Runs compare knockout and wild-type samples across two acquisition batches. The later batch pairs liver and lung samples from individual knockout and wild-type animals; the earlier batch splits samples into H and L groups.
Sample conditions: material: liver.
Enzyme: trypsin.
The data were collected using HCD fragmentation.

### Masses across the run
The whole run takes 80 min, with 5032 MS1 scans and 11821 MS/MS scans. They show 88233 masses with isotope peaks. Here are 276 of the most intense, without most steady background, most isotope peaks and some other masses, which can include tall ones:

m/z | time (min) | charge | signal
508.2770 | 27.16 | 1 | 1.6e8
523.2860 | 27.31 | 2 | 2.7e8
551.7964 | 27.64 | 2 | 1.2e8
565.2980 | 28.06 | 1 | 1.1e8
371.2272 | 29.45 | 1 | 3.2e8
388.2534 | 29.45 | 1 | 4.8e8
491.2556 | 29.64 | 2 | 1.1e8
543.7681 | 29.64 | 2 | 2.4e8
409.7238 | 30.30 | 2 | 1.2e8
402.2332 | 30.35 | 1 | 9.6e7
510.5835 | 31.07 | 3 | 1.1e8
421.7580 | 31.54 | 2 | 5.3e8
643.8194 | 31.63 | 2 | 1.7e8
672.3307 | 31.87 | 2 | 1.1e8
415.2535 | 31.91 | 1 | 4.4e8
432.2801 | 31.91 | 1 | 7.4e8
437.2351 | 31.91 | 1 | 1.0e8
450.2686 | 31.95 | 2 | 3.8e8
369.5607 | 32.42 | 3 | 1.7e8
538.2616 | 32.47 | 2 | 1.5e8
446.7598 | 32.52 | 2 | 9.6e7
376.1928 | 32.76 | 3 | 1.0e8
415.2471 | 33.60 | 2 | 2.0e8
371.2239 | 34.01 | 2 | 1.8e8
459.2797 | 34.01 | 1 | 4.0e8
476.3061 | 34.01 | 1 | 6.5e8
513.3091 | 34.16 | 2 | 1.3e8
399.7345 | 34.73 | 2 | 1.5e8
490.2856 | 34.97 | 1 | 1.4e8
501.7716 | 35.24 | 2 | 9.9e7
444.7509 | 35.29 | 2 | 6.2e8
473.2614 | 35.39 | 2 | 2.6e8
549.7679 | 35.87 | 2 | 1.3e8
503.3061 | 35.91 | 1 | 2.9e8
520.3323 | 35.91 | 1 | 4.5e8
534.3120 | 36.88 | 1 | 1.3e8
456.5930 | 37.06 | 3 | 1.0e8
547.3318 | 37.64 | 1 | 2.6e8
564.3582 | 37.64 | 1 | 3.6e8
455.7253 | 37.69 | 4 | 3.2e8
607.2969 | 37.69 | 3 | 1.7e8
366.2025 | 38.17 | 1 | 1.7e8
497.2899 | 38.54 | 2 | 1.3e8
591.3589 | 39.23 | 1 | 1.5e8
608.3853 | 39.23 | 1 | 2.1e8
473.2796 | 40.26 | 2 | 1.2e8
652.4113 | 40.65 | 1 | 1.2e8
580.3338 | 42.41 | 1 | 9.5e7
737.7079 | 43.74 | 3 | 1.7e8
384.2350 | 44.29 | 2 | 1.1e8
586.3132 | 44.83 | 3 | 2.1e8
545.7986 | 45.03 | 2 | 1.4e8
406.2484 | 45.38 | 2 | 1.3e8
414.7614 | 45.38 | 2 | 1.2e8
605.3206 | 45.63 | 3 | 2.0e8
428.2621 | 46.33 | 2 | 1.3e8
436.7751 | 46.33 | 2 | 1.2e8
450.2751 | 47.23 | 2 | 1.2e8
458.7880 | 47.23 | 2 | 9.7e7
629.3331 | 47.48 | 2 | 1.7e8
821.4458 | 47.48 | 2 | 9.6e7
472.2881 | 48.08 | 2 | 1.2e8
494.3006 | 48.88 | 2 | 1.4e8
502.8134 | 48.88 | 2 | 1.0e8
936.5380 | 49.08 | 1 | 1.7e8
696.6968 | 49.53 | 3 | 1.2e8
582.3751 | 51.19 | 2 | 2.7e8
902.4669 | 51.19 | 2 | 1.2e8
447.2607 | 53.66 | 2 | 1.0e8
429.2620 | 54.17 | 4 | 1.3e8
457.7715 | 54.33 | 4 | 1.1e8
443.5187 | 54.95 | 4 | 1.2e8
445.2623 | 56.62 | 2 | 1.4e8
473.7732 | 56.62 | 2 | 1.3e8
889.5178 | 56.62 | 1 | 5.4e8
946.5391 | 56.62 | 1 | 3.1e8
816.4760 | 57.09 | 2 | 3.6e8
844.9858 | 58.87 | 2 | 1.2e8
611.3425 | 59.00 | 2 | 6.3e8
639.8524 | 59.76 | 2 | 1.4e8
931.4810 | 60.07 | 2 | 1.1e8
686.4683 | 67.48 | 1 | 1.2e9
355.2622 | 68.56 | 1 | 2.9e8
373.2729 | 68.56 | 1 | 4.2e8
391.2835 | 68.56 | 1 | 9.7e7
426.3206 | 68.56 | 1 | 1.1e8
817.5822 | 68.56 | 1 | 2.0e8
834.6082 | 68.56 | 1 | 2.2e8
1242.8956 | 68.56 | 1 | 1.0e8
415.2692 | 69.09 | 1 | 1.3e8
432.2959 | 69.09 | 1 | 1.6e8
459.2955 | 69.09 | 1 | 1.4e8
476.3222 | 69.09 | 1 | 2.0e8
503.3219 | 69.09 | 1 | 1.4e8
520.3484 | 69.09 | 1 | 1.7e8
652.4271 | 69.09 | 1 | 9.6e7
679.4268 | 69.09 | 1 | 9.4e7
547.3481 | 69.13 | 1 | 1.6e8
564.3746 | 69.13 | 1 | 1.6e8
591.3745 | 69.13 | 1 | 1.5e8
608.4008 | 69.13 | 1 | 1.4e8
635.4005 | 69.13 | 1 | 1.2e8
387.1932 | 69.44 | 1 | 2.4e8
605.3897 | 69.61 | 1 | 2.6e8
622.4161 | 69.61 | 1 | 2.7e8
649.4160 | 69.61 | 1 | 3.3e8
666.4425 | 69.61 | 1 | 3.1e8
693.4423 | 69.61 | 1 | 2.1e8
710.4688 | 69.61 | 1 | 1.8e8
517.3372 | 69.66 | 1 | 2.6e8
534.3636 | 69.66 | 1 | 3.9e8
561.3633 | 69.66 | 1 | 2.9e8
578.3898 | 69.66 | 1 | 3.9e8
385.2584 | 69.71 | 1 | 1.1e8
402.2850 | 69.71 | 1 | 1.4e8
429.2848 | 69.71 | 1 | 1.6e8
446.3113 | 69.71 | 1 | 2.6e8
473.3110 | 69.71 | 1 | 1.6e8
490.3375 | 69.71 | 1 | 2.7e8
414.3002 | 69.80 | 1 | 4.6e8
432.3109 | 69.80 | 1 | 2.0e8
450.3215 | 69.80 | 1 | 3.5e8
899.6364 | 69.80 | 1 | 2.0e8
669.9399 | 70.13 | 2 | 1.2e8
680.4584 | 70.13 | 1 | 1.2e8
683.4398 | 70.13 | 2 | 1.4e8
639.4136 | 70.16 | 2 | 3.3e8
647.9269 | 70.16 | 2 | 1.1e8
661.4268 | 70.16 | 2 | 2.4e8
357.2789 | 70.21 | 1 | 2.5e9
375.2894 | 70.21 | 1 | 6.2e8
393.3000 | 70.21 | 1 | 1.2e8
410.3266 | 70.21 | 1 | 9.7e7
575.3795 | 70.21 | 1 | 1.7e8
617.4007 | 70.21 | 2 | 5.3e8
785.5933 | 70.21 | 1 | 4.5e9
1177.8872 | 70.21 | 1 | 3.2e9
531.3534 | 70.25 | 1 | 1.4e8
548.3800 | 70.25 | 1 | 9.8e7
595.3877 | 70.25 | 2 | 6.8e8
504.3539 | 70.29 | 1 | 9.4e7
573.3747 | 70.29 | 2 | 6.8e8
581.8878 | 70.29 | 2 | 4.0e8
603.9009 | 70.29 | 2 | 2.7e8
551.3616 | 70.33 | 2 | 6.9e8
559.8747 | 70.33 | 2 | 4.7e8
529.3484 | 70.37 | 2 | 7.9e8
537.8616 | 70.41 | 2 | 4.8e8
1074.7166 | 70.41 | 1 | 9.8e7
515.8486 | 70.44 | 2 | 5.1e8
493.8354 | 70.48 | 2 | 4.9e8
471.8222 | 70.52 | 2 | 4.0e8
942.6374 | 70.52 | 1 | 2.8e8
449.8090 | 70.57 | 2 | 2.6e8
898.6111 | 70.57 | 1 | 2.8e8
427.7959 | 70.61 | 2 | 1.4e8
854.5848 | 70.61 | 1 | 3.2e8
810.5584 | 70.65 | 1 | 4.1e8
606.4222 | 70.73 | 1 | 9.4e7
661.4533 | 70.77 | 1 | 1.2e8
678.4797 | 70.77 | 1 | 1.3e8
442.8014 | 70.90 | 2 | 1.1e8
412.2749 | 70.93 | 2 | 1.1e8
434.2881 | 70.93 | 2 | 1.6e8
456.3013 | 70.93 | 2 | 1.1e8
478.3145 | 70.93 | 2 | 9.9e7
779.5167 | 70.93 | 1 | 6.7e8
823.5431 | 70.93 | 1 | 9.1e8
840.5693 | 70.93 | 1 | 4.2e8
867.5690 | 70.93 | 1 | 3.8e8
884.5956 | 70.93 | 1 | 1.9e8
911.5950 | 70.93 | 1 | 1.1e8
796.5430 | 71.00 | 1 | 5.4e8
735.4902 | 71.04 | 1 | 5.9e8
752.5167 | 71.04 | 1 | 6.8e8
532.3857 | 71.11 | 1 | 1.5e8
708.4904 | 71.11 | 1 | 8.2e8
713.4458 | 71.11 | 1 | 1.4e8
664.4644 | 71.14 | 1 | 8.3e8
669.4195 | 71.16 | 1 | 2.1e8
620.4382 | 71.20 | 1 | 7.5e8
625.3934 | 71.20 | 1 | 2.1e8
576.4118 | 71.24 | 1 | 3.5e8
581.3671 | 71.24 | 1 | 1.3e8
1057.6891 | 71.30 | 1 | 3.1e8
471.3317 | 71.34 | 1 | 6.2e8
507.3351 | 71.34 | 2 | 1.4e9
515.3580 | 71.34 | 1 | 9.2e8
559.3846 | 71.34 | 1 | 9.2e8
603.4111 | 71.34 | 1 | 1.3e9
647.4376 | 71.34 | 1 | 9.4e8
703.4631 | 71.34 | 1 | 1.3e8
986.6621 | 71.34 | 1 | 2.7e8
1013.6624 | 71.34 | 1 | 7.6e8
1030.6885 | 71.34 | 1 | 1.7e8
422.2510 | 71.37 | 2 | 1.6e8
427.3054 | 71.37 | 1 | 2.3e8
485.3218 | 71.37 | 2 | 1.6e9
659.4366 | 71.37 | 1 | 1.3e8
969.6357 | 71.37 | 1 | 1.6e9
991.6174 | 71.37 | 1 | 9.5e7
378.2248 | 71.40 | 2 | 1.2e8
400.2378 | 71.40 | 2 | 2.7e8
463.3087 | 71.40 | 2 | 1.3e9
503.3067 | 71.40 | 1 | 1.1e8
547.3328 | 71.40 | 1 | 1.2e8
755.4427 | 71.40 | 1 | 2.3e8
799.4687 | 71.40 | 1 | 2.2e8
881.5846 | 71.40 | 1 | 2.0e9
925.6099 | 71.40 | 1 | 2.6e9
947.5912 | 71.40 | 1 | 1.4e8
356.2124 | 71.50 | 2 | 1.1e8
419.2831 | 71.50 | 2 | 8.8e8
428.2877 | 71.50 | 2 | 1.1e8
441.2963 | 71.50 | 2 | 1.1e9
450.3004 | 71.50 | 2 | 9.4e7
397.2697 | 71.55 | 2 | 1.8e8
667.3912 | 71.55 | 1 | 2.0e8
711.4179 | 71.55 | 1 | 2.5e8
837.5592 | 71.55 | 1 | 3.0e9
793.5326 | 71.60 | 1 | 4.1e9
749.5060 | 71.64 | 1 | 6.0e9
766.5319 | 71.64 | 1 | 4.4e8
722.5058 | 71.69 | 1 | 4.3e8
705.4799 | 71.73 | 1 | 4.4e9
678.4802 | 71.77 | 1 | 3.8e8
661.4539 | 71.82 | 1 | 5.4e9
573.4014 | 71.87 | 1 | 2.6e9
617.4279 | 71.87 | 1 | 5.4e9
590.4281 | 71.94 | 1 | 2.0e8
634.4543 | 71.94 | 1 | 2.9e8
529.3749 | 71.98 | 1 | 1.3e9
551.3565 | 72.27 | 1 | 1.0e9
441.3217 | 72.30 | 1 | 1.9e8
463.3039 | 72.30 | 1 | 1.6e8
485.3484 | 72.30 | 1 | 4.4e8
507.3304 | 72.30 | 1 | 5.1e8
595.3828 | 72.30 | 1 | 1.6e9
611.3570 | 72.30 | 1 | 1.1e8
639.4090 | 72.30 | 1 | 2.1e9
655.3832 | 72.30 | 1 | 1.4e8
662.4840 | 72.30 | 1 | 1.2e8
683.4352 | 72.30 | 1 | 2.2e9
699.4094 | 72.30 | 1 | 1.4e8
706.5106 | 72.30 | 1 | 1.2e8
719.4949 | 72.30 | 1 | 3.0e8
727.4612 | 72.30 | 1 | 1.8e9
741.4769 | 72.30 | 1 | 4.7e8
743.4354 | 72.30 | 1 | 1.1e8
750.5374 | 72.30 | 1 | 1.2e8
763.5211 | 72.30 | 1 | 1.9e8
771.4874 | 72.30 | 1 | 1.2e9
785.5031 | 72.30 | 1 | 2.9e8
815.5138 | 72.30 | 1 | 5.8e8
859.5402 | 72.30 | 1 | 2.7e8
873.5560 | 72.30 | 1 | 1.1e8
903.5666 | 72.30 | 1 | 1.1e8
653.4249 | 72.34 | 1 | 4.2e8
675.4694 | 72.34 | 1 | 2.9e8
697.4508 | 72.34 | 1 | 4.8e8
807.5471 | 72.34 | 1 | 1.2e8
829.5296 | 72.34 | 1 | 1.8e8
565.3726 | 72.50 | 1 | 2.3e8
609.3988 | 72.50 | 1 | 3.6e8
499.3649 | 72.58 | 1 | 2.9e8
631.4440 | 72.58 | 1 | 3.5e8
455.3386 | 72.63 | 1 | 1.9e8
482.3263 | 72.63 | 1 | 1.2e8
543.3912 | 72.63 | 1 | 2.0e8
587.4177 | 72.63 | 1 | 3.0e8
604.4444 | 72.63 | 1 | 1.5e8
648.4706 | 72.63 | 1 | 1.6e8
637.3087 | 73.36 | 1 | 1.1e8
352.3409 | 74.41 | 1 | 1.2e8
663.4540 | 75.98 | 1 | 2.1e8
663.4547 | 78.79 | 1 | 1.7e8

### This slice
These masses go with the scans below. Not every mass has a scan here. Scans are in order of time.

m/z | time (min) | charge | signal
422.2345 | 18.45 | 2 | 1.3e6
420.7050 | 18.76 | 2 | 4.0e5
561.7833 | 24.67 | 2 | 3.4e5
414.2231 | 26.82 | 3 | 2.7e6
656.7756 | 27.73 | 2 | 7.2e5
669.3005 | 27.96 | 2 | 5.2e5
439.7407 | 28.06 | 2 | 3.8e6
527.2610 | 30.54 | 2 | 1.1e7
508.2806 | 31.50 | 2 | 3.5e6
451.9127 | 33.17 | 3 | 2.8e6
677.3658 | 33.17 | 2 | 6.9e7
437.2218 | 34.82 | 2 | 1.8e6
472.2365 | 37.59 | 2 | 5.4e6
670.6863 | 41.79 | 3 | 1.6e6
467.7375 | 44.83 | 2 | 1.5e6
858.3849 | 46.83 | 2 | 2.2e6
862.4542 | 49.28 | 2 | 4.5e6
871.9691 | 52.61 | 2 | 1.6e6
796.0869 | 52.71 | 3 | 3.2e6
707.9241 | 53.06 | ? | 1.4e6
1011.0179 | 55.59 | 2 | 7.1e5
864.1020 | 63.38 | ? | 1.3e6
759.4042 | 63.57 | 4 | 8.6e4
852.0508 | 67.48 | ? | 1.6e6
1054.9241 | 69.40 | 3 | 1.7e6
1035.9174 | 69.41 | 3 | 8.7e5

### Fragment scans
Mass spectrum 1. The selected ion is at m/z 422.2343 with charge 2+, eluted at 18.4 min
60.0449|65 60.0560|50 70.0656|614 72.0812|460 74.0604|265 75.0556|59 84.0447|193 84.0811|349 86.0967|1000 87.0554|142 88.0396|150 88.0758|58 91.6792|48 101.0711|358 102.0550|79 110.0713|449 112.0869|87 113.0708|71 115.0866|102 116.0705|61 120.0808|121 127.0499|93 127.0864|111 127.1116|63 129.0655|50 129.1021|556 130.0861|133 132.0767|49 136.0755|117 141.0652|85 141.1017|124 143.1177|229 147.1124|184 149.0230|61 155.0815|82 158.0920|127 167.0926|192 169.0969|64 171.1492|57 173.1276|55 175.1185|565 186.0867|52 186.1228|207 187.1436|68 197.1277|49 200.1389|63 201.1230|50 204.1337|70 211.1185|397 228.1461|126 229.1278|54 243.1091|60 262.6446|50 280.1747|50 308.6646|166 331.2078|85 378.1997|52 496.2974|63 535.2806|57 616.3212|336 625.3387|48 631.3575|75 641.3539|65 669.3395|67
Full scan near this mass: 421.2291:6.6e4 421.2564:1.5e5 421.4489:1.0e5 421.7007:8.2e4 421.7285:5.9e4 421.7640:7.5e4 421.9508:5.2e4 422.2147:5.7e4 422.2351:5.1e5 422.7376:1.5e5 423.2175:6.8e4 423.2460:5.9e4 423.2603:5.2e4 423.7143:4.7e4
Peptide: none found

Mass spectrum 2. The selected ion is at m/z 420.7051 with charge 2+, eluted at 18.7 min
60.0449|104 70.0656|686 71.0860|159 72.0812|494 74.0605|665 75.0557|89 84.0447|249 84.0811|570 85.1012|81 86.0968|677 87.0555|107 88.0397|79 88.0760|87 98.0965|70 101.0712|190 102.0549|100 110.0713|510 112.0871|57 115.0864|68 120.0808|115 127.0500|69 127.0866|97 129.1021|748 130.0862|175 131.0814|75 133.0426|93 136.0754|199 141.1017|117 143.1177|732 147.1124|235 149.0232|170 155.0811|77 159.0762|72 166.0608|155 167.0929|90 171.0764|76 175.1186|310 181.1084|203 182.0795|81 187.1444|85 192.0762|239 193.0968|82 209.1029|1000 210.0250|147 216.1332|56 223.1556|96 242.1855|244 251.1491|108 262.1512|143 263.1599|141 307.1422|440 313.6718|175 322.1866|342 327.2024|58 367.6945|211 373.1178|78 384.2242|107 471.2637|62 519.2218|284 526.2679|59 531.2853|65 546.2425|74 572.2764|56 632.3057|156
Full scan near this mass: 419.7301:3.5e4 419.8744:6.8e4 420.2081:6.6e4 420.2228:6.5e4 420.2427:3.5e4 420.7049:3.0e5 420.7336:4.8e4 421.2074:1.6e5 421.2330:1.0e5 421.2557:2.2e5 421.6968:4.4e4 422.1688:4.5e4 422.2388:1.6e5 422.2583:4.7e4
Peptide: AHLPDC[Carbamidomethyl]K
Confidence: 85%
Fragment annotation: 147.1124 [y1], 307.1422 [y2], 519.2218 [y4], 632.3057 [y5], 209.1029 [b2], 322.1866 [b3], 129.1021 [y1-H2O], 130.0862 [y1-NH3], 181.1084 [a2], 373.1178 [internal PDC[Carbamidomethyl]], 70.0656 [immonium P], 84.0811 [immonium K-NH3], 86.0968 [immonium L/I], 88.0397 [immonium D], 110.0713 [immonium H], 133.0426 [immonium C(cam)]

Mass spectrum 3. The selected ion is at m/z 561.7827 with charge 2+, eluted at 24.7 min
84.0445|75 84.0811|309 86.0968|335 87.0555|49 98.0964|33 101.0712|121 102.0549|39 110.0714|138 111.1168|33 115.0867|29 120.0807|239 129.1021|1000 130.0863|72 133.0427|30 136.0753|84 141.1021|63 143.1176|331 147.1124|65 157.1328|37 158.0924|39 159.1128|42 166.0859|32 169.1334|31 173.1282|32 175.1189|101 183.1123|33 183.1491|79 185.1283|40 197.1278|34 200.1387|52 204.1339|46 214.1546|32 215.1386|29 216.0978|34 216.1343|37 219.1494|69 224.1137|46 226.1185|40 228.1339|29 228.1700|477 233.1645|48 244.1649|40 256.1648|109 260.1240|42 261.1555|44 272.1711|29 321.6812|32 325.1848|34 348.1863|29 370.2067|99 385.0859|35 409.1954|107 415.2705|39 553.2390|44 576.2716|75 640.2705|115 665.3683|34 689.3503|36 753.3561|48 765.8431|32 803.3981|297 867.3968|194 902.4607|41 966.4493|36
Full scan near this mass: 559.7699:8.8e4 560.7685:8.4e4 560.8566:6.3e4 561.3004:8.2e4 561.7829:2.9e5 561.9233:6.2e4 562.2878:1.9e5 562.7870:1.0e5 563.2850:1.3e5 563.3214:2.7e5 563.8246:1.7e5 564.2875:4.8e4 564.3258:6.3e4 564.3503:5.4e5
Peptide: [Carbamidomethyl]-VVNISSSM[Oxidation]GR
Confidence: 75%
Fragment annotation: 175.1189 [y1], 553.2390 [y5], 640.2705 [y6], 753.3561 [y7], 867.3968 [y8], 256.1648 [b2], 370.2067 [b3], 158.0924 [y1-NH3], 576.2716 [y6-CH4SO], 803.3981 [y8-CH4SO], 902.4607 [y9-CH4SO], 129.1021 [a1], 228.1700 [a2], 200.1387 [internal NI-CO], 228.1339 [internal NI], 86.0968 [immonium L/I], 87.0555 [immonium N]

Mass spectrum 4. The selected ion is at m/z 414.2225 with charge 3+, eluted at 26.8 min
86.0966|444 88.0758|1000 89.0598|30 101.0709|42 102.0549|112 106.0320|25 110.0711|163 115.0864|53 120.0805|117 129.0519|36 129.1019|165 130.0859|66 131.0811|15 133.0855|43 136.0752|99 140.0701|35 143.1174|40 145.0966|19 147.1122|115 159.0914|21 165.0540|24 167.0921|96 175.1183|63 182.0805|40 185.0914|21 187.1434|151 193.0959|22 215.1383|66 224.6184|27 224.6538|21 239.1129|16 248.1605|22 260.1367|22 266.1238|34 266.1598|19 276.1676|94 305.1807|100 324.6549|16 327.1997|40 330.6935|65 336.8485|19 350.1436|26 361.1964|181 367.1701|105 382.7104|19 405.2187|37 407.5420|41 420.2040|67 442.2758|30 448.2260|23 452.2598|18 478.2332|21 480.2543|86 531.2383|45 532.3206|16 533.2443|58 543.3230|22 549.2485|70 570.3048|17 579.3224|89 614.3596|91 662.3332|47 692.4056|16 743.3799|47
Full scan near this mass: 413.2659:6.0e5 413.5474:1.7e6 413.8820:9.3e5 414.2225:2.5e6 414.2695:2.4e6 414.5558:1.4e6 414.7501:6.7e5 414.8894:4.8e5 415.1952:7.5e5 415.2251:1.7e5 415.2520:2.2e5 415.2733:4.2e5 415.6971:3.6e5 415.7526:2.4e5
Peptide: TAH[Carbamidomethyl]IVLEDGTK
Confidence: 55%
Could also be: [Carbamidomethyl]-TAHIVLEDGTK (20%)
Fragment annotation (best match): 147.1122 [y1], 248.1605 [y2], 305.1807 [y3], 420.2040 [y4], 549.2485 [y5], 662.3332 [y6], 570.3048 [y10^2+], 367.1701 [b3], 480.2543 [b4], 579.3224 [b5], 692.4056 [b6], 129.1019 [y1-H2O], 130.0859 [y1-NH3], 531.2383 [y5-H2O], 266.1238 [y5-H2O^2+], 145.0966 [a2], 452.2598 [a4], 86.0966 [immonium L/I], 102.0549 [immonium E], 110.0711 [immonium H]

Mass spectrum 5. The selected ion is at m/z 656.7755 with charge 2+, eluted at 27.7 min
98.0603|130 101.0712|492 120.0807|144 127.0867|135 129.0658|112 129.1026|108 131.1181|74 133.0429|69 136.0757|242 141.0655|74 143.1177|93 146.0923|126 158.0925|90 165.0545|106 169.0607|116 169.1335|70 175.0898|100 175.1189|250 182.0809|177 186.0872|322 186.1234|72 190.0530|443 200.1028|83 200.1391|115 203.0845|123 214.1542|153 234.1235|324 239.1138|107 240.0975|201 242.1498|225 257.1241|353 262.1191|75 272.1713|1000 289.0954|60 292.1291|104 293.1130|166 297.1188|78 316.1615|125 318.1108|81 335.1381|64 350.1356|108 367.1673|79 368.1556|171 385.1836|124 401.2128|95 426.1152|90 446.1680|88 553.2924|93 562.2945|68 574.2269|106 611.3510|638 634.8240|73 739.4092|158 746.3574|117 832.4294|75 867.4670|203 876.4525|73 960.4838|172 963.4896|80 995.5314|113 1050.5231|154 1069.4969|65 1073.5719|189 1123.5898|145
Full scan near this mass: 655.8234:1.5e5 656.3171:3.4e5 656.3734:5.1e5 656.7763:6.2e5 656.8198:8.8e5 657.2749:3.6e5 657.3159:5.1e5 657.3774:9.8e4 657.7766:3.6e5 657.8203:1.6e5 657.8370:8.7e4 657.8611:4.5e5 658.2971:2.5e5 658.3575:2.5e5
Peptide: AMANC[Carbamidomethyl]QAAQGQY
Confidence: 55%
Fragment annotation: 182.0809 [y1], 367.1673 [y3], 203.0845 [b2], 292.1291 [y2-H2O], 293.1130 [y2-NH3], 350.1356 [y3-NH3], 175.0898 [a2], 101.0712 [immonium Q], 133.0429 [immonium C(cam)], 136.0757 [immonium Y]

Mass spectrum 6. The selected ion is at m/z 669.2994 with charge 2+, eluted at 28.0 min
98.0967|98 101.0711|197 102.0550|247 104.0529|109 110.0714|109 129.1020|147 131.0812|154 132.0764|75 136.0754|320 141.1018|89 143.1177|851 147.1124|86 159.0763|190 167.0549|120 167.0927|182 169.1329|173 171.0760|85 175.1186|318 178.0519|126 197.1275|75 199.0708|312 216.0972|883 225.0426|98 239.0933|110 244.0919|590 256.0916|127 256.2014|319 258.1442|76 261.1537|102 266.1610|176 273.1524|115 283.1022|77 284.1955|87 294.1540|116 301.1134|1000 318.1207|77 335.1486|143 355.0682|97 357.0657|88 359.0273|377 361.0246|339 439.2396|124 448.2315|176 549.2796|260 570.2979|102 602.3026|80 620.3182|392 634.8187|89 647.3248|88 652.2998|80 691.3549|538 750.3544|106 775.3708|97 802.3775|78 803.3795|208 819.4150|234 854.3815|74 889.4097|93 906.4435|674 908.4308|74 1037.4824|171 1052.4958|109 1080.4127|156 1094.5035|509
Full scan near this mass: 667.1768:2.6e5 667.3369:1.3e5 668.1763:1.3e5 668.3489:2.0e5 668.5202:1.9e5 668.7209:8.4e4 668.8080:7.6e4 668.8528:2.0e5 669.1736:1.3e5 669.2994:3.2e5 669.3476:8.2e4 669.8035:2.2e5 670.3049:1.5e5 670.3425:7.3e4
Peptide: [Carbamidomethyl]-GEGMSQAATIC[Carbamidomethyl]R
Confidence: 65%
Could also be: GE[Carbamidomethyl]GMSQAATIC[Carbamidomethyl]R (5%)
Fragment annotation (best match): 175.1186 [y1], 335.1486 [y2], 448.2315 [y3], 549.2796 [y4], 620.3182 [y5], 691.3549 [y6], 819.4150 [y7], 906.4435 [y8], 1037.4824 [y9], 1094.5035 [y10], 244.0919 [b2], 301.1134 [b3], 318.1207 [y2-NH3], 602.3026 [y5-H2O], 802.3775 [y7-NH3], 889.4097 [y8-NH3], 283.1022 [b3-H2O], 216.0972 [a2], 101.0711 [immonium Q], 102.0550 [immonium E], 104.0529 [immonium M]

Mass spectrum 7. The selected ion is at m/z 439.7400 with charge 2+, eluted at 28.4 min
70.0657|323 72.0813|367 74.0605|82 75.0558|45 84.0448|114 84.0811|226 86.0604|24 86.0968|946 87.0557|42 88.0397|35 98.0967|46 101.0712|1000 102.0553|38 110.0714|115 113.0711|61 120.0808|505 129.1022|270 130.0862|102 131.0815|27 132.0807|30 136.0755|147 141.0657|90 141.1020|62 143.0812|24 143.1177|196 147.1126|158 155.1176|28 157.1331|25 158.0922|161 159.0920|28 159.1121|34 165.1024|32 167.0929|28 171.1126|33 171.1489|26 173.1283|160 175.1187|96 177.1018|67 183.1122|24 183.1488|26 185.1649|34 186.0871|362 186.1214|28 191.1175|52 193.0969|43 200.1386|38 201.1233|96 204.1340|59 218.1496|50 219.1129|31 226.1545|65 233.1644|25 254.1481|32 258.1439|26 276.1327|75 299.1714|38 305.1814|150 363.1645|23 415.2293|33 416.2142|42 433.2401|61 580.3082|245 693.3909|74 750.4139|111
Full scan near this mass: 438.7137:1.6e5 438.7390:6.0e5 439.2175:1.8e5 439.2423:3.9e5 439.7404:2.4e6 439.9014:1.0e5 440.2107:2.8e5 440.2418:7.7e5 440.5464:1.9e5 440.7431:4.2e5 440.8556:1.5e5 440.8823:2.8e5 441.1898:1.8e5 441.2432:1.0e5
Peptide: [Carbamidomethyl]-AGIFQSAK
Confidence: 85%
Fragment annotation: 147.1126 [y1], 218.1496 [y2], 305.1814 [y3], 433.2401 [y4], 580.3082 [y5], 693.3909 [y6], 750.4139 [y7], 186.0871 [b2], 299.1714 [b3], 129.1022 [y1-H2O], 130.0862 [y1-NH3], 200.1386 [y2-H2O], 201.1233 [y2-NH3], 415.2293 [y4-H2O], 416.2142 [y4-NH3], 101.0712 [a1], 158.0922 [a2], 143.1177 [internal GI-CO], 171.1126 [internal GI], 276.1327 [internal FQ], 363.1645 [internal FQS], 84.0448 [immonium Q-NH3], 84.0811 [immonium K-NH3], 86.0968 [immonium L/I], 120.0808 [immonium F]

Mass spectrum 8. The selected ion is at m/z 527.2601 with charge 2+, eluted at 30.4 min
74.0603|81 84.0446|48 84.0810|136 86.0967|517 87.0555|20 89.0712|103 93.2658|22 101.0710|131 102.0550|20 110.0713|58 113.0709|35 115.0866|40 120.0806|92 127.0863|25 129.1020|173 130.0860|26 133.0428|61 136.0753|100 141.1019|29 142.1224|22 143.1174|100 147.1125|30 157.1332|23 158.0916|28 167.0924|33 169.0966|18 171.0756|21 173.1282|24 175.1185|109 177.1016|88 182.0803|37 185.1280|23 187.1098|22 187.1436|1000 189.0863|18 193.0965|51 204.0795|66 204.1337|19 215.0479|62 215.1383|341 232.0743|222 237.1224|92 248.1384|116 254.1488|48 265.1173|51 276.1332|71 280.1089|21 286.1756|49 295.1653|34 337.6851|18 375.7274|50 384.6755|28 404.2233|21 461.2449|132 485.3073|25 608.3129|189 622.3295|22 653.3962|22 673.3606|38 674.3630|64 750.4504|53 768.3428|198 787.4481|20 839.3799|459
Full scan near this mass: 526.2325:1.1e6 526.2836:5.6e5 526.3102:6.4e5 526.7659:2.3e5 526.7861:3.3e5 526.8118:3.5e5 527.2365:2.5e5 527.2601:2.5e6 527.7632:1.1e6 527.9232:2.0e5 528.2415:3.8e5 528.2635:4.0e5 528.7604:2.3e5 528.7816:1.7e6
Peptide: TLAC[Carbamidomethyl]FGTQR
Confidence: 99%
Fragment annotation: 175.1185 [y1], 404.2233 [y3], 461.2449 [y4], 608.3129 [y5], 768.3428 [y6], 384.6755 [y6^2+], 839.3799 [y7], 215.1383 [b2], 286.1756 [b3], 158.0916 [y1-NH3], 74.0603 [a1], 187.1436 [a2], 157.1332 [internal LA-CO], 185.1280 [internal LA], 204.0795 [internal AC[Carbamidomethyl]-CO], 232.0743 [internal AC[Carbamidomethyl]], 84.0446 [immonium Q-NH3], 86.0967 [immonium L/I], 101.0710 [immonium Q], 120.0806 [immonium F], 133.0428 [immonium C(cam)]

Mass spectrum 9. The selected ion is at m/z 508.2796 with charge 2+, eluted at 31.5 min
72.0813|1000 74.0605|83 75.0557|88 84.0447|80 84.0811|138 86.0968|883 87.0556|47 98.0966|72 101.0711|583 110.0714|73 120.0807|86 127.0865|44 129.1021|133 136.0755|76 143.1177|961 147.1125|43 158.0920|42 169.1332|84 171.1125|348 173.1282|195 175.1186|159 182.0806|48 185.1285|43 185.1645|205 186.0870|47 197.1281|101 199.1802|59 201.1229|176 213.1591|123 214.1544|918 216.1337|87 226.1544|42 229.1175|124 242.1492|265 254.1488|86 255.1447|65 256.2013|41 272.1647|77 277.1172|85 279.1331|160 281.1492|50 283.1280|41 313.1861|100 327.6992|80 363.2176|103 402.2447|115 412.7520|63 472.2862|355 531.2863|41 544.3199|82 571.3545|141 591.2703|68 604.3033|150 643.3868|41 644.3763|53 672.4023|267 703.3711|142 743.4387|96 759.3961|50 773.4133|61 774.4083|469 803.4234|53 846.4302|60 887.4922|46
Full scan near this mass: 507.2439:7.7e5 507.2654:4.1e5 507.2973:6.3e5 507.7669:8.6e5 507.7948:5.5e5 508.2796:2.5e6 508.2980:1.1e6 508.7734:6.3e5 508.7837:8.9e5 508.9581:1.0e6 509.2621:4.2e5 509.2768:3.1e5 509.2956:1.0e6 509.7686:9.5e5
Peptide: [Carbamidomethyl]-ALAVSDLNR
Confidence: 85%
Fragment annotation: 175.1186 [y1], 402.2447 [y3], 604.3033 [y5], 703.3711 [y6], 774.4083 [y7], 887.4922 [y8], 242.1492 [b2], 313.1861 [b3], 158.0920 [y1-NH3], 101.0711 [a1], 214.1544 [a2], 143.1177 [internal AV-CO], 171.1125 [internal AV], 185.1285 [internal LA], 201.1229 [internal DL-CO], 229.1175 [internal DL], 72.0813 [immonium V], 86.0968 [immonium L/I], 87.0556 [immonium N]

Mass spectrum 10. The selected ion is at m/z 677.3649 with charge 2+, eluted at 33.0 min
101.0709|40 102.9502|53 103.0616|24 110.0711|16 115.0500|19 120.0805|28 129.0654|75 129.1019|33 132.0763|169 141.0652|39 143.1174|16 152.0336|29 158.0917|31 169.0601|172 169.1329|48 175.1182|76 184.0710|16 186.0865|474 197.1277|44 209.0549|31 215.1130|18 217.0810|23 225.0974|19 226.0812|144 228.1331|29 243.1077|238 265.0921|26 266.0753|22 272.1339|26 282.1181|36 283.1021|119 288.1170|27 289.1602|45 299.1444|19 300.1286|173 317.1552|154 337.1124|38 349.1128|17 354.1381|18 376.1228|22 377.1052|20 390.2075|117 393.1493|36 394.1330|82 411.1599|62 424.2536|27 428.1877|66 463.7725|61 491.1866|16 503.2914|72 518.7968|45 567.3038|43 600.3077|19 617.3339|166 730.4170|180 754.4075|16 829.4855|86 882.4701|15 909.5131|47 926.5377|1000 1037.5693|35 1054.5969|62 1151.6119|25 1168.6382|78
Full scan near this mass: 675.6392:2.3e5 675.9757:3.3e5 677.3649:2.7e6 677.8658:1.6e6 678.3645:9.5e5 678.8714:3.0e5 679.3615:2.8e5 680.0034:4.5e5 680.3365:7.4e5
Peptide: GQNQPVLNITNR
Confidence: 99%
Fragment annotation: 175.1182 [y1], 289.1602 [y2], 390.2075 [y3], 503.2914 [y4], 617.3339 [y5], 730.4170 [y6], 829.4855 [y7], 926.5377 [y8], 463.7725 [y8^2+], 1054.5969 [y9], 1168.6382 [y10], 186.0865 [b2], 300.1286 [b3], 428.1877 [b4], 600.3077 [y5-NH3], 909.5131 [y8-NH3], 1037.5693 [y9-NH3], 518.7968 [y9-H2O^2+], 1151.6119 [y10-NH3], 169.0601 [b2-NH3], 282.1181 [b3-H2O], 283.1021 [b3-NH3], 411.1599 [b4-NH3], 158.0917 [a2], 272.1339 [a3], 169.1329 [internal PV-CO], 197.1277 [internal PV], 215.1130 [internal QN-CO], 228.1331 [internal LN], 243.1077 [internal QN], 424.2536 [internal PVLN], 101.0709 [immonium Q]

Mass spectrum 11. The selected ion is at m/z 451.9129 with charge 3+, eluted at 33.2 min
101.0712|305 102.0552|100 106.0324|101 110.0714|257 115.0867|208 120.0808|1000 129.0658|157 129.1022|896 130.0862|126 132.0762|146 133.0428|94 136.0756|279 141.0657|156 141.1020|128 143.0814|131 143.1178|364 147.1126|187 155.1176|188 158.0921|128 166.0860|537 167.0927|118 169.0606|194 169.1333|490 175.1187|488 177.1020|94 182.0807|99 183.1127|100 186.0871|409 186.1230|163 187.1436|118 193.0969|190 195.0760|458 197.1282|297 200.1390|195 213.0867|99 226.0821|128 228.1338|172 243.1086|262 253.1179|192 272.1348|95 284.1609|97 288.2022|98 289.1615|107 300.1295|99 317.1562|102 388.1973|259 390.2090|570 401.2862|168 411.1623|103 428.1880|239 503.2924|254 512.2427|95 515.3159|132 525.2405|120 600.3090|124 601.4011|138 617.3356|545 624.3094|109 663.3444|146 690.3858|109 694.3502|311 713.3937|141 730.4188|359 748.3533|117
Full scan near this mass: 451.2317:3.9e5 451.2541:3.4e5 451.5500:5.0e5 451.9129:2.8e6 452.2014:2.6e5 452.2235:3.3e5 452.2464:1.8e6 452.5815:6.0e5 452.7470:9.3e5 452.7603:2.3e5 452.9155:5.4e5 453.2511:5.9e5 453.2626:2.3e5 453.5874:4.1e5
The same neutral mass as scan 10, at another charge and at about the same time. Recurring here: scan 10's b3, b4, y1, y2, y3, y4, y5 and y6.
Peptide: GQNQPVLNITNR
Confidence: 99%
Fragment annotation: 175.1187 [y1], 289.1615 [y2], 390.2090 [y3], 503.2924 [y4], 617.3356 [y5], 730.4188 [y6], 186.0871 [b2], 300.1295 [b3], 428.1880 [b4], 525.2405 [b5], 624.3094 [b6], 600.3090 [y5-NH3], 713.3937 [y6-NH3], 169.0606 [b2-NH3], 411.1623 [b4-NH3], 158.0921 [a2], 272.1348 [a3], 101.0712 [immonium Q]

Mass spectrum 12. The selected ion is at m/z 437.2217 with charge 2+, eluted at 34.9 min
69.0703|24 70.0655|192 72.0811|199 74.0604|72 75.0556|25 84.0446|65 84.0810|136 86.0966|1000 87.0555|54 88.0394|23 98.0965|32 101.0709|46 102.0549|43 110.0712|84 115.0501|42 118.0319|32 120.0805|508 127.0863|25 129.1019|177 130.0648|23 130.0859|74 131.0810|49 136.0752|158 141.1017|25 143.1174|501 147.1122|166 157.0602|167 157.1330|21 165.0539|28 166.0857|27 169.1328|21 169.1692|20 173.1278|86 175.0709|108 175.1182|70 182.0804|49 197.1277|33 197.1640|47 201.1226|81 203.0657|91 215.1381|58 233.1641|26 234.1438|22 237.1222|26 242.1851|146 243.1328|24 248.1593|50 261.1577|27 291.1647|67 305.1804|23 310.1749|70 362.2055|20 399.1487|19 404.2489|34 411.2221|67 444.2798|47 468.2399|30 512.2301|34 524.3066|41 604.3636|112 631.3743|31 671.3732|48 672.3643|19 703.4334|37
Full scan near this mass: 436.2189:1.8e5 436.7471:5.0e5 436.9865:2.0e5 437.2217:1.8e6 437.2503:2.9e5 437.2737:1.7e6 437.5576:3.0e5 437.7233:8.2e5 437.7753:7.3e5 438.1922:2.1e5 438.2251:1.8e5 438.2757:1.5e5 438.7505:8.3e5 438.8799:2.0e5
Peptide: SDFLTYK
Confidence: 80%
Fragment annotation: 147.1122 [y1], 310.1749 [y2], 411.2221 [y3], 524.3066 [y4], 671.3732 [y5], 203.0657 [b2], 129.1019 [y1-H2O], 130.0859 [y1-NH3], 175.0709 [a2], 197.1277 [internal LT-H2O], 215.1381 [internal LT], 233.1641 [internal FL-CO], 261.1577 [internal FL], 362.2055 [internal FLT], 74.0604 [immonium T], 84.0810 [immonium K-NH3], 86.0966 [immonium L/I], 88.0394 [immonium D], 120.0805 [immonium F], 136.0752 [immonium Y]

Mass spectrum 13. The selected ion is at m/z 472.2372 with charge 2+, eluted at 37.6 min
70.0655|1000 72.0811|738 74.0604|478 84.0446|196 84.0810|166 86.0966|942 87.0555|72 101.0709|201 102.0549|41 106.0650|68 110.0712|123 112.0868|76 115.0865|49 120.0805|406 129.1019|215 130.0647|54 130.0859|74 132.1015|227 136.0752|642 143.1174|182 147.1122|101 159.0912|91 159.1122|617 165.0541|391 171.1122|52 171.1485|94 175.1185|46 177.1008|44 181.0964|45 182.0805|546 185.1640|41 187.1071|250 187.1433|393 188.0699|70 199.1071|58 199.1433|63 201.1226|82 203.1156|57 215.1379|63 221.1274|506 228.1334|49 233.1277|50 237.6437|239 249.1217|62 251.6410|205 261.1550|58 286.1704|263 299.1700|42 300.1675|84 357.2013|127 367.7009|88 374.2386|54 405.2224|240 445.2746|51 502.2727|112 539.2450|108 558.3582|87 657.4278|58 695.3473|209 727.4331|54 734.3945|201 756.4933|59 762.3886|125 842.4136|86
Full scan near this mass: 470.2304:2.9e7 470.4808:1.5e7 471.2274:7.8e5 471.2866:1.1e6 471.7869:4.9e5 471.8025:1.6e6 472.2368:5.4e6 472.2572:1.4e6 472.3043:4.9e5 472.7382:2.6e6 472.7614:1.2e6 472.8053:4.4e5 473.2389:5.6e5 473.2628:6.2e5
Peptide: TFRPPYY
Confidence: 99%
Fragment annotation: 182.0805 [y1], 539.2450 [y4], 695.3473 [y5], 842.4136 [y6], 249.1217 [b2], 405.2224 [b3], 502.2727 [b4], 251.6410 [b4^2+], 300.1675 [b5^2+], 762.3886 [b6], 74.0604 [a1], 221.1274 [a2], 734.3945 [a6], 70.0655 [immonium P], 112.0868 [immonium R-NH3], 120.0805 [immonium F], 136.0752 [immonium Y]

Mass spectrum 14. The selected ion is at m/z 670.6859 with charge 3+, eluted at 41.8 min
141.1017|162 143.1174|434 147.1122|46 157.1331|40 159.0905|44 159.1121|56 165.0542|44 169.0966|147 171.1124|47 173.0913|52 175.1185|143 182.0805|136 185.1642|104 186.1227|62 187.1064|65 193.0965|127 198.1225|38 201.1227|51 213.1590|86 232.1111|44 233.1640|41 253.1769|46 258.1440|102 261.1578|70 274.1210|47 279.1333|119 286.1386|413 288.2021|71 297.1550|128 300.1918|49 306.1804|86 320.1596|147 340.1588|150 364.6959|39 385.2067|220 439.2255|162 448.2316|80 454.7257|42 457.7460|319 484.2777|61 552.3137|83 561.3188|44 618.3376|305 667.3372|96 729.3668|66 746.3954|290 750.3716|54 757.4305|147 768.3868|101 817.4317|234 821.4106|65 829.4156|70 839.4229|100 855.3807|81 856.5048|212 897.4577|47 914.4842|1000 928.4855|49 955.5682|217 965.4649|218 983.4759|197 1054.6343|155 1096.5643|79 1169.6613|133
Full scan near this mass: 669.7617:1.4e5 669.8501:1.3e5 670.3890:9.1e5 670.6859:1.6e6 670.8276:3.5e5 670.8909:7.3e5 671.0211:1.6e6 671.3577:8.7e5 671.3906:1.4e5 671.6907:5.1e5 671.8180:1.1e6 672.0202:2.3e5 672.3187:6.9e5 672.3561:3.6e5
Peptide: TTHVLDTASGLPAQGLC[Carbamidomethyl]LR
Confidence: 99%
Fragment annotation: 175.1185 [y1], 288.2021 [y2], 448.2316 [y3], 561.3188 [y4], 618.3376 [y5], 746.3954 [y6], 817.4317 [y7], 914.4842 [y8], 457.7460 [y8^2+], 340.1588 [b3], 439.2255 [b4], 552.3137 [b5], 667.3372 [b6], 768.3868 [b7], 839.4229 [b8], 983.4759 [b10], 1096.5643 [b11], 729.3668 [y6-NH3], 897.4577 [y8-NH3], 750.3716 [b7-H2O], 821.4106 [b8-H2O], 454.7257 [b9-H2O^2+], 965.4649 [b10-H2O], 141.1017 [internal PA-CO], 143.1174 [internal GL-CO], 169.0966 [internal PA], 171.1124 [internal GL], 173.0913 [internal TA], 185.1642 [internal VL-CO], 213.1590 [internal VL], 258.1440 [internal SGL], 274.1210 [internal LC[Carbamidomethyl]], 297.1550 [internal PAQ]

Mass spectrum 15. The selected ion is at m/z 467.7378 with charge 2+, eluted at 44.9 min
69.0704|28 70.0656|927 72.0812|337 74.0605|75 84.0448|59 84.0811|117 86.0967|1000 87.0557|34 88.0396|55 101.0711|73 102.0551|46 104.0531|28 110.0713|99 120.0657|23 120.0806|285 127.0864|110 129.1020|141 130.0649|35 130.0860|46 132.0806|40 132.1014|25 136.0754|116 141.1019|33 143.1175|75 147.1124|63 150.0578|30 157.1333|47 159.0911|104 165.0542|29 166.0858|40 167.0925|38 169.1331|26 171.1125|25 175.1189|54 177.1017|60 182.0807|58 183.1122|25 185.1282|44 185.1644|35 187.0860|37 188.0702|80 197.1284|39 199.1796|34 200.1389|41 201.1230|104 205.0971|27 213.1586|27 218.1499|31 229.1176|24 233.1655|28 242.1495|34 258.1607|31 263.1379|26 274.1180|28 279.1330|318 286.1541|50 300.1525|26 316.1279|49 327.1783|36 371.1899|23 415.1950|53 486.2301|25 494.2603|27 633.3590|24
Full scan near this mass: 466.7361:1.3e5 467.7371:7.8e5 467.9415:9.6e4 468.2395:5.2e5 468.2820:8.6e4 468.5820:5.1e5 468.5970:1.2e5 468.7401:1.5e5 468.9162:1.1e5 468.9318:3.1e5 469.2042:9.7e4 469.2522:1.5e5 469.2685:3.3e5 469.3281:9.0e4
Peptide: none found

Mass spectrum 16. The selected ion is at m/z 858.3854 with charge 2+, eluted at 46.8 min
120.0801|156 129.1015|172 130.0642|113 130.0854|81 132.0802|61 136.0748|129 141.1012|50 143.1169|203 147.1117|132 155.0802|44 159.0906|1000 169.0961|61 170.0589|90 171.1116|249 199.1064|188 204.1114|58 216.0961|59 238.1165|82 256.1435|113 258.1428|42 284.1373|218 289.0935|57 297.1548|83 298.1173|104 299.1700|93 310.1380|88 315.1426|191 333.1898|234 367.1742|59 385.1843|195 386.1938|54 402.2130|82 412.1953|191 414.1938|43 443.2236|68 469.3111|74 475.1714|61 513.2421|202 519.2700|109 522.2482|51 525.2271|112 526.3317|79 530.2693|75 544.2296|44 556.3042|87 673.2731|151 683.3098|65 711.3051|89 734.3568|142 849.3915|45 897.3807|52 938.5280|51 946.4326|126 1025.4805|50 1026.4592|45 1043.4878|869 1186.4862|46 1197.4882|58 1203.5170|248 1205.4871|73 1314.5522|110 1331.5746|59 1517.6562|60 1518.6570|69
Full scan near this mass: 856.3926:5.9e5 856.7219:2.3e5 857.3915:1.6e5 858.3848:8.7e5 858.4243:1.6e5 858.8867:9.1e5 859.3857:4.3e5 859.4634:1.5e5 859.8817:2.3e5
Peptide: TPWQC[Carbamidomethyl]PPDSQWWK
Confidence: 99%
Fragment annotation: 147.1117 [y1], 333.1898 [y2], 519.2700 [y3], 734.3568 [y5], 849.3915 [y6], 946.4326 [y7], 1043.4878 [y8], 522.2482 [y8^2+], 1203.5170 [y9], 1331.5746 [y10], 1517.6562 [y11], 199.1064 [b2], 385.1843 [b3], 513.2421 [b4], 673.2731 [b5], 1197.4882 [b10], 129.1015 [y1-H2O], 130.0854 [y1-NH3], 1025.4805 [y8-H2O], 1026.4592 [y8-NH3], 1186.4862 [y9-NH3], 1314.5522 [y10-NH3], 367.1742 [b3-H2O], 171.1116 [a2], 216.0961 [internal SQ], 256.1435 [internal PW-CO], 284.1373 [internal PW], 289.0935 [internal QC[Carbamidomethyl]], 310.1380 [internal PPD], 315.1426 [internal WQ], 412.1953 [internal PWQ], 475.1714 [internal WQC[Carbamidomethyl]], 525.2271 [internal PPDSQ], 711.3051 [internal PPDSQW], 159.0906 [immonium W], 1518.6570 [y11 M+1]

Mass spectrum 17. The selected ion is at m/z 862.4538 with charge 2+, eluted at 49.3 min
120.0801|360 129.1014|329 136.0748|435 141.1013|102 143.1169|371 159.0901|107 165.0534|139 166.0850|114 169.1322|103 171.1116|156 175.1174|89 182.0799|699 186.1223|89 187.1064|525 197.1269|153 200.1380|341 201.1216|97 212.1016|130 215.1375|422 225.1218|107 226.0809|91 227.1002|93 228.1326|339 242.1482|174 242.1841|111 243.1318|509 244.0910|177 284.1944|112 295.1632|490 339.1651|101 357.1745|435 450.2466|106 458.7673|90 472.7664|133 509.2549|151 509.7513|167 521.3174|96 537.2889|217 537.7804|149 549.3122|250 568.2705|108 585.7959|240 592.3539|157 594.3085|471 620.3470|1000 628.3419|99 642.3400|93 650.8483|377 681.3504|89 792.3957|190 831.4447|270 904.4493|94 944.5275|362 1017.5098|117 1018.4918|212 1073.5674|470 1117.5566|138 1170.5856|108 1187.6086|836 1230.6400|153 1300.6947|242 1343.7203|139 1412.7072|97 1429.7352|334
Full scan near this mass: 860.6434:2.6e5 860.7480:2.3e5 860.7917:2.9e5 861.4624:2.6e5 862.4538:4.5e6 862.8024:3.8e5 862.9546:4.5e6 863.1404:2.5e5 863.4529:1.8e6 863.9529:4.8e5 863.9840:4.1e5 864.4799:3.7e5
Peptide: GIIQHAPNLENIELY
Confidence: 99%
Fragment annotation: 182.0799 [y1], 295.1632 [y2], 537.2889 [y4], 171.1116 [b2], 284.1944 [b3], 549.3122 [b5], 620.3470 [b6], 831.4447 [b8], 944.5275 [b9], 472.7664 [b9^2+], 1073.5674 [b10], 1187.6086 [b11], 594.3085 [b11^2+], 1300.6947 [b12], 650.8483 [b12^2+], 1429.7352 [b13], 1170.5856 [b11-NH3], 585.7959 [b11-NH3^2+], 642.3400 [b12-NH3^2+], 1412.7072 [b13-NH3], 143.1169 [a2], 521.3174 [a5], 592.3539 [a6], 200.1380 [internal NL-CO], 212.1016 [internal PN], 215.1375 [internal LE-CO], 225.1218 [internal LE-H2O], 226.0809 [internal EN-H2O], 228.1326 [internal NL], 242.1482 [internal IQ], 243.1318 [internal LE], 244.0910 [internal EN], 339.1651 [internal NLE-H2O], 357.1745 [internal NLE], 450.2466 [internal IQHA], 568.2705 [internal PNLEN], 681.3504 [internal PNLENI], 136.0748 [immonium Y]

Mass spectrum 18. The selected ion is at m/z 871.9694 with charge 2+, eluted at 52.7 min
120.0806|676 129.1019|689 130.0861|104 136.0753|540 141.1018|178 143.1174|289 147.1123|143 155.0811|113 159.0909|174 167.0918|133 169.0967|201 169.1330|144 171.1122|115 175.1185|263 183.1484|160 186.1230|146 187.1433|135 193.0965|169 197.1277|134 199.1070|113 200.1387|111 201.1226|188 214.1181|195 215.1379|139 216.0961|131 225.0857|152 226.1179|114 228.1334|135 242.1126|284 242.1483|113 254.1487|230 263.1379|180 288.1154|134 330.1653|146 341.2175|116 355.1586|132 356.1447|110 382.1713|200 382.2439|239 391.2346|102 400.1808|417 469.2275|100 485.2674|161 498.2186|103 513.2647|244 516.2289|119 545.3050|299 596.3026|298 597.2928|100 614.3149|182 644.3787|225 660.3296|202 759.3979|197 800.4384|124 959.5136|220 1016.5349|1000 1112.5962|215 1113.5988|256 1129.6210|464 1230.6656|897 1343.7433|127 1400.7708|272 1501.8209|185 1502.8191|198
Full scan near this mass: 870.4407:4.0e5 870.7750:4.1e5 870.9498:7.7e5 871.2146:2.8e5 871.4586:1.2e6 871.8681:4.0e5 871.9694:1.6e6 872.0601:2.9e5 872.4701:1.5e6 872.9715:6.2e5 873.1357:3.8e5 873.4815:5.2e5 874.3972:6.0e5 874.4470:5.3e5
Peptide: [Carbamidomethyl]-SPTGLTLGSLVDEIQR
Confidence: 60%
Fragment annotation: 175.1185 [y1], 545.3050 [y4], 660.3296 [y5], 759.3979 [y6], 959.5136 [y8], 1016.5349 [y9], 1129.6210 [y10], 1230.6656 [y11], 1343.7433 [y12], 1400.7708 [y13], 1501.8209 [y14], 242.1126 [b2], 400.1808 [b4], 513.2647 [b5], 614.3149 [b6], 1112.5962 [y10-NH3], 382.1713 [b4-H2O], 596.3026 [b6-H2O], 214.1181 [a2], 485.2674 [a5], 143.1174 [internal GL-CO], 171.1122 [internal GL], 187.1433 [internal LT-CO], 197.1277 [internal LT-H2O], 199.1070 [internal PT], 201.1226 [internal SL], 215.1379 [internal LT], 242.1483 [internal IQ], 1113.5988 [y10-NH3 M+1], 1502.8191 [y14 M+1]

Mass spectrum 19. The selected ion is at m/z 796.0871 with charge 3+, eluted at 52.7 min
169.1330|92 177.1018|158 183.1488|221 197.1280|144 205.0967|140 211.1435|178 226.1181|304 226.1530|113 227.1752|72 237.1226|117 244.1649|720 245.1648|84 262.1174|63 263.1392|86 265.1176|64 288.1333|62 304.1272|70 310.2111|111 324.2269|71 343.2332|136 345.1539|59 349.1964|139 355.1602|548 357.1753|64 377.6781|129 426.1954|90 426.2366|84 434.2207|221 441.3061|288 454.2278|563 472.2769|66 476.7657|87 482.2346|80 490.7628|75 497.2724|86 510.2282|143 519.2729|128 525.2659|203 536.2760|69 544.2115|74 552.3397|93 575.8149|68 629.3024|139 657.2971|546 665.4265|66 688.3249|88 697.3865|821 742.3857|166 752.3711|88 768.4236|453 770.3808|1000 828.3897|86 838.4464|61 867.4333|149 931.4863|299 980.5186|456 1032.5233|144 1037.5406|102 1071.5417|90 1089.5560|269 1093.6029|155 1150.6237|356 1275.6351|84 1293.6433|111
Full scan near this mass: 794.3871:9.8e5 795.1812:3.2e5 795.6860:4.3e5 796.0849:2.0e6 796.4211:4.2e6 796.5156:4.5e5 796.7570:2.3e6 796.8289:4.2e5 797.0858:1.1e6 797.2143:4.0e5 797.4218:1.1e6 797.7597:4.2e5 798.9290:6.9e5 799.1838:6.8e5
Peptide: LSDGHFIPILGFGTYAPQEVPK
Confidence: 99%
Fragment annotation: 244.1649 [y2], 343.2332 [y3], 472.2769 [y4], 697.3865 [y6], 349.1964 [y6^2+], 768.4236 [y7], 931.4863 [y8], 1089.5560 [y10], 1293.6433 [y12], 510.2282 [b5], 657.2971 [b6], 770.3808 [b7], 867.4333 [b8], 434.2207 [b8^2+], 980.5186 [b9], 490.7628 [b9^2+], 1093.6029 [b10], 1150.6237 [b11], 575.8149 [b11^2+], 226.1530 [y2-H2O], 1071.5417 [y10-H2O], 536.2760 [y10-H2O^2+], 1275.6351 [y12-H2O], 355.1602 [b4-H2O], 752.3711 [b7-H2O], 482.2346 [a5], 629.3024 [a6], 742.3857 [a7], 169.1330 [internal VP-CO], 177.1018 [internal GF-CO], 183.1488 [internal IP-CO], 197.1280 [internal VP], 205.0967 [internal GF], 211.1435 [internal IP], 226.1181 [internal PQ], 227.1752 [internal IL], 237.1226 [internal TY-CO], 262.1174 [internal GFG], 265.1176 [internal TY], 324.2269 [internal IPI], 357.1753 [internal QEV], 426.1954 [internal APQE], 454.2278 [internal PQEV]

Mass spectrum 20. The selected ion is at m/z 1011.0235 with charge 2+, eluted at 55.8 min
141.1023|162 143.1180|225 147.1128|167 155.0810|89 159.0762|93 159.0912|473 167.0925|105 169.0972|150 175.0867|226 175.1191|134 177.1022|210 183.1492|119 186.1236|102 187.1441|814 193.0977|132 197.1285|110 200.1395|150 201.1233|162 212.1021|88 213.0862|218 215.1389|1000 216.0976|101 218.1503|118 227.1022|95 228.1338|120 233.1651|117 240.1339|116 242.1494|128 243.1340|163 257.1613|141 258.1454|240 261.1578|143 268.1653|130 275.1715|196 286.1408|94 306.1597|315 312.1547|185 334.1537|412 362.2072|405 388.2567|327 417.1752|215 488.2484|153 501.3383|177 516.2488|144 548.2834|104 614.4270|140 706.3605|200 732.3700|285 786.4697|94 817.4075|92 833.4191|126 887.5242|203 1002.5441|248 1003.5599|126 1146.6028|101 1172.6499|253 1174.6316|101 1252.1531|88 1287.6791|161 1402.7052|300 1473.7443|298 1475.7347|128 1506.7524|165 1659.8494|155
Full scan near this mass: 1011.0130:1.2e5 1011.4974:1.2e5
Peptide: TIFWADDGLDTGDLLLQK
Confidence: 90%
Fragment annotation: 147.1128 [y1], 275.1715 [y2], 388.2567 [y3], 501.3383 [y4], 614.4270 [y5], 786.4697 [y7], 887.5242 [y8], 1002.5441 [y9], 1172.6499 [y11], 1287.6791 [y12], 1402.7052 [y13], 1473.7443 [y14], 215.1389 [b2], 362.2072 [b3], 548.2834 [b4], 257.1613 [y2-H2O], 258.1454 [y2-NH3], 197.1285 [b2-H2O], 187.1441 [a2], 159.0762 [internal TG], 233.1651 [internal IF-CO], 242.1494 [internal LQ], 261.1578 [internal IF], 286.1408 [internal DGL], 306.1597 [internal FW-CO], 334.1537 [internal FW], 159.0912 [immonium W]

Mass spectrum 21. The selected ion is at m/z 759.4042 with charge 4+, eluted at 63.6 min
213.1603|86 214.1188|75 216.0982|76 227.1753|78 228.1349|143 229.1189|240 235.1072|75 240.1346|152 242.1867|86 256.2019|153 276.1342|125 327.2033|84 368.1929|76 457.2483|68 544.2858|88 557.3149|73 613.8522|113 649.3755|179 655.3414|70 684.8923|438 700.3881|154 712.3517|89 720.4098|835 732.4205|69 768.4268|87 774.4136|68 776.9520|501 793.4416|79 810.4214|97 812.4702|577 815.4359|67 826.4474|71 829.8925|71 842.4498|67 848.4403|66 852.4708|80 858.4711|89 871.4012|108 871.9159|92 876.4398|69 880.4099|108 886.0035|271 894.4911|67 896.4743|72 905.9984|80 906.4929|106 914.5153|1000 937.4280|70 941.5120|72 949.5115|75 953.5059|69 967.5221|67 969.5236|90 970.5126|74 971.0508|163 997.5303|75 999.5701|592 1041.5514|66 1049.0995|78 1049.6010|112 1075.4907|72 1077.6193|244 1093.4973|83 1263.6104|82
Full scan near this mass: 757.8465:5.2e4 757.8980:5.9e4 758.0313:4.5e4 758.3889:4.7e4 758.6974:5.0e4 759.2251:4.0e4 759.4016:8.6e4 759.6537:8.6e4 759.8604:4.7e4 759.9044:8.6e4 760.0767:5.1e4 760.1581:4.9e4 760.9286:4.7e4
Peptide: LDAGSFGTMGVGLGFAIAAALVAKDRSPGQR with an M+1 precursor
Confidence: 99%
Fragment annotation: 457.2483 [y4], 544.2858 [y5], 700.3881 [y6], 557.3149 [y10^2+], 613.8522 [y11^2+], 649.3755 [y12^2+], 684.8923 [y13^2+], 720.4098 [y14^2+], 776.9520 [y15^2+], 812.4702 [y16^2+], 886.0035 [y17^2+], 914.5153 [y18^2+], 971.0508 [y19^2+], 999.5701 [y20^2+], 1049.0995 [y21^2+], 1077.6193 [y22^2+], 229.1189 [b2], 1093.4973 [b12], 1263.6104 [b14], 997.5303 [y9-NH3], 905.9984 [y18-NH3^2+], 1075.4907 [b12-H2O], 213.1603 [internal LV], 214.1188 [internal GVG], 216.0982 [internal AGS], 228.1349 [internal GLG], 235.1072 [internal SF], 276.1342 [internal GFA], 327.2033 [internal GVGL], 906.4929 [y18-NH3^2+ M+1], 1049.6010 [y21^2+ M+1]

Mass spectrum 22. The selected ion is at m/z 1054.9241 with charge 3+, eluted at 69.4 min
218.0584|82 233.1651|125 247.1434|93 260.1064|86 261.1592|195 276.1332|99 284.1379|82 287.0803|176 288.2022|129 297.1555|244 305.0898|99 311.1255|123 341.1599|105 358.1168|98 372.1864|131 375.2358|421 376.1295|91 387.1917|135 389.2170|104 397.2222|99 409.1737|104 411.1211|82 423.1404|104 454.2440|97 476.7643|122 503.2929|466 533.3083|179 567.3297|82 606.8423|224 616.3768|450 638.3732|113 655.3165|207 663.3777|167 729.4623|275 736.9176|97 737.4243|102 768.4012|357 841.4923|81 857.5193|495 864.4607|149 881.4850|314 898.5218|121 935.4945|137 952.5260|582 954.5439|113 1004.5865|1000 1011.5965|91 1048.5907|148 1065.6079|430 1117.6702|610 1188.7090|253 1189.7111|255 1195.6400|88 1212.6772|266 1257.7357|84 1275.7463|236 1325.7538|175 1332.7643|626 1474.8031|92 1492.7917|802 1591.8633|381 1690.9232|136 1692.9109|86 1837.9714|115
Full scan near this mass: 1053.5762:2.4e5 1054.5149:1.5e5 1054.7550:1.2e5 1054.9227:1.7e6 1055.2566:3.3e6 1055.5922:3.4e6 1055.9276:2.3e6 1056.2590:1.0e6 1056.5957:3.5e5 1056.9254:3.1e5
Peptide: no peptide assigned

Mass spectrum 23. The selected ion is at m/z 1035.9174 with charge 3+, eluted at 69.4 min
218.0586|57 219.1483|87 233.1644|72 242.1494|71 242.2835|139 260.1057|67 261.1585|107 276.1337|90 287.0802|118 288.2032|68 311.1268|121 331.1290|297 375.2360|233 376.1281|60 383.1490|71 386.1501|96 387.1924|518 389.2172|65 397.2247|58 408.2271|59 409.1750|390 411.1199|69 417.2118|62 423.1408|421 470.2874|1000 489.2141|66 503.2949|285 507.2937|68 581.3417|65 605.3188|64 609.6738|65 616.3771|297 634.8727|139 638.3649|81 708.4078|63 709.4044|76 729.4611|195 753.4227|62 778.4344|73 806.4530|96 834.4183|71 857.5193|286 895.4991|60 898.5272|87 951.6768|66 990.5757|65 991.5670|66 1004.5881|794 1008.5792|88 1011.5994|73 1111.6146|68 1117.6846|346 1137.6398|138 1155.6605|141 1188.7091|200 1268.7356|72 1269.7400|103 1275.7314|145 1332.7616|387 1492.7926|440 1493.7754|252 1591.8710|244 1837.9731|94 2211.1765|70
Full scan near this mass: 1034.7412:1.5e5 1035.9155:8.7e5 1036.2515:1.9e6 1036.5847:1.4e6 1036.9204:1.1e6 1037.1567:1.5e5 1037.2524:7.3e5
Peptide: ASVGPWLLALFIFVVC[Carbamidomethyl]GSAIFQIIQSIR
Confidence: 99%
Fragment annotation: 288.2032 [y2], 375.2360 [y3], 503.2949 [y4], 616.3771 [y5], 729.4611 [y6], 857.5193 [y7], 1004.5881 [y8], 1117.6846 [y9], 1188.7091 [y10], 1275.7314 [y11], 638.3649 [y11^2+], 1332.7616 [y12], 1492.7926 [y13], 1591.8710 [y14], 1837.9731 [y16], 895.4991 [b9], 1008.5792 [b10], 1155.6605 [b11], 1268.7356 [b12], 806.4530 [b8-H2O], 990.5757 [b10-H2O], 1137.6398 [b11-H2O], 218.0586 [internal C[Carbamidomethyl]G], 233.1644 [internal LF-CO], 242.1494 [internal QI], 260.1057 [internal VC[Carbamidomethyl]], 261.1585 [internal LF], 276.1337 [internal FQ], 376.1281 [internal C[Carbamidomethyl]GSA], 389.2172 [internal IFQ], 397.2247 [internal PWL], 408.2271 [internal FIF], 507.2937 [internal FIFV], 581.3417 [internal PWLLA], 1269.7400 [b12 M+1]

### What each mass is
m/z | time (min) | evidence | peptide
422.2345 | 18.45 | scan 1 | unknown
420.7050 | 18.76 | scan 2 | AHLPDC[Carbamidomethyl]K
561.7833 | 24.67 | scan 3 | [Carbamidomethyl]-VVNISSSM[Oxidation]GR (uncertain)
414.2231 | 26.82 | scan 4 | TAH[Carbamidomethyl]IVLEDGTK (uncertain)
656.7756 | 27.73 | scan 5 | AMANC[Carbamidomethyl]QAAQGQY (uncertain)
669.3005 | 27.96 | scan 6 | [Carbamidomethyl]-GEGMSQAATIC[Carbamidomethyl]R (uncertain)
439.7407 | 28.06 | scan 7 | [Carbamidomethyl]-AGIFQSAK
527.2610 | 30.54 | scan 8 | TLAC[Carbamidomethyl]FGTQR
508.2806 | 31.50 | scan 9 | [Carbamidomethyl]-ALAVSDLNR
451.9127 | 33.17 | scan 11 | GQNQPVLNITNR
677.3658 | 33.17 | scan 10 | GQNQPVLNITNR
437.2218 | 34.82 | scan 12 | SDFLTYK (uncertain)
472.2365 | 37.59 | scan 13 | TFRPPYY
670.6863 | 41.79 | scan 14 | TTHVLDTASGLPAQGLC[Carbamidomethyl]LR
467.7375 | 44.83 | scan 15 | unknown
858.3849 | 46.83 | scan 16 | TPWQC[Carbamidomethyl]PPDSQWWK
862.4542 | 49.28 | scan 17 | GIIQHAPNLENIELY
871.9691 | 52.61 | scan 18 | [Carbamidomethyl]-SPTGLTLGSLVDEIQR (uncertain)
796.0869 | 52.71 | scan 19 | LSDGHFIPILGFGTYAPQEVPK
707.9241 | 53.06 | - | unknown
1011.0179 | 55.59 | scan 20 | TIFWADDGLDTGDLLLQK
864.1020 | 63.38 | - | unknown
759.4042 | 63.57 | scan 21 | LDAGSFGTMGVGLGFAIAAALVAKDRSPGQR with an M+1 precursor
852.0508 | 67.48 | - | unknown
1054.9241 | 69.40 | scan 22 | unknown
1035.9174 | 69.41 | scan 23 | ASVGPWLLALFIFVVC[Carbamidomethyl]GSAIFQIIQSIR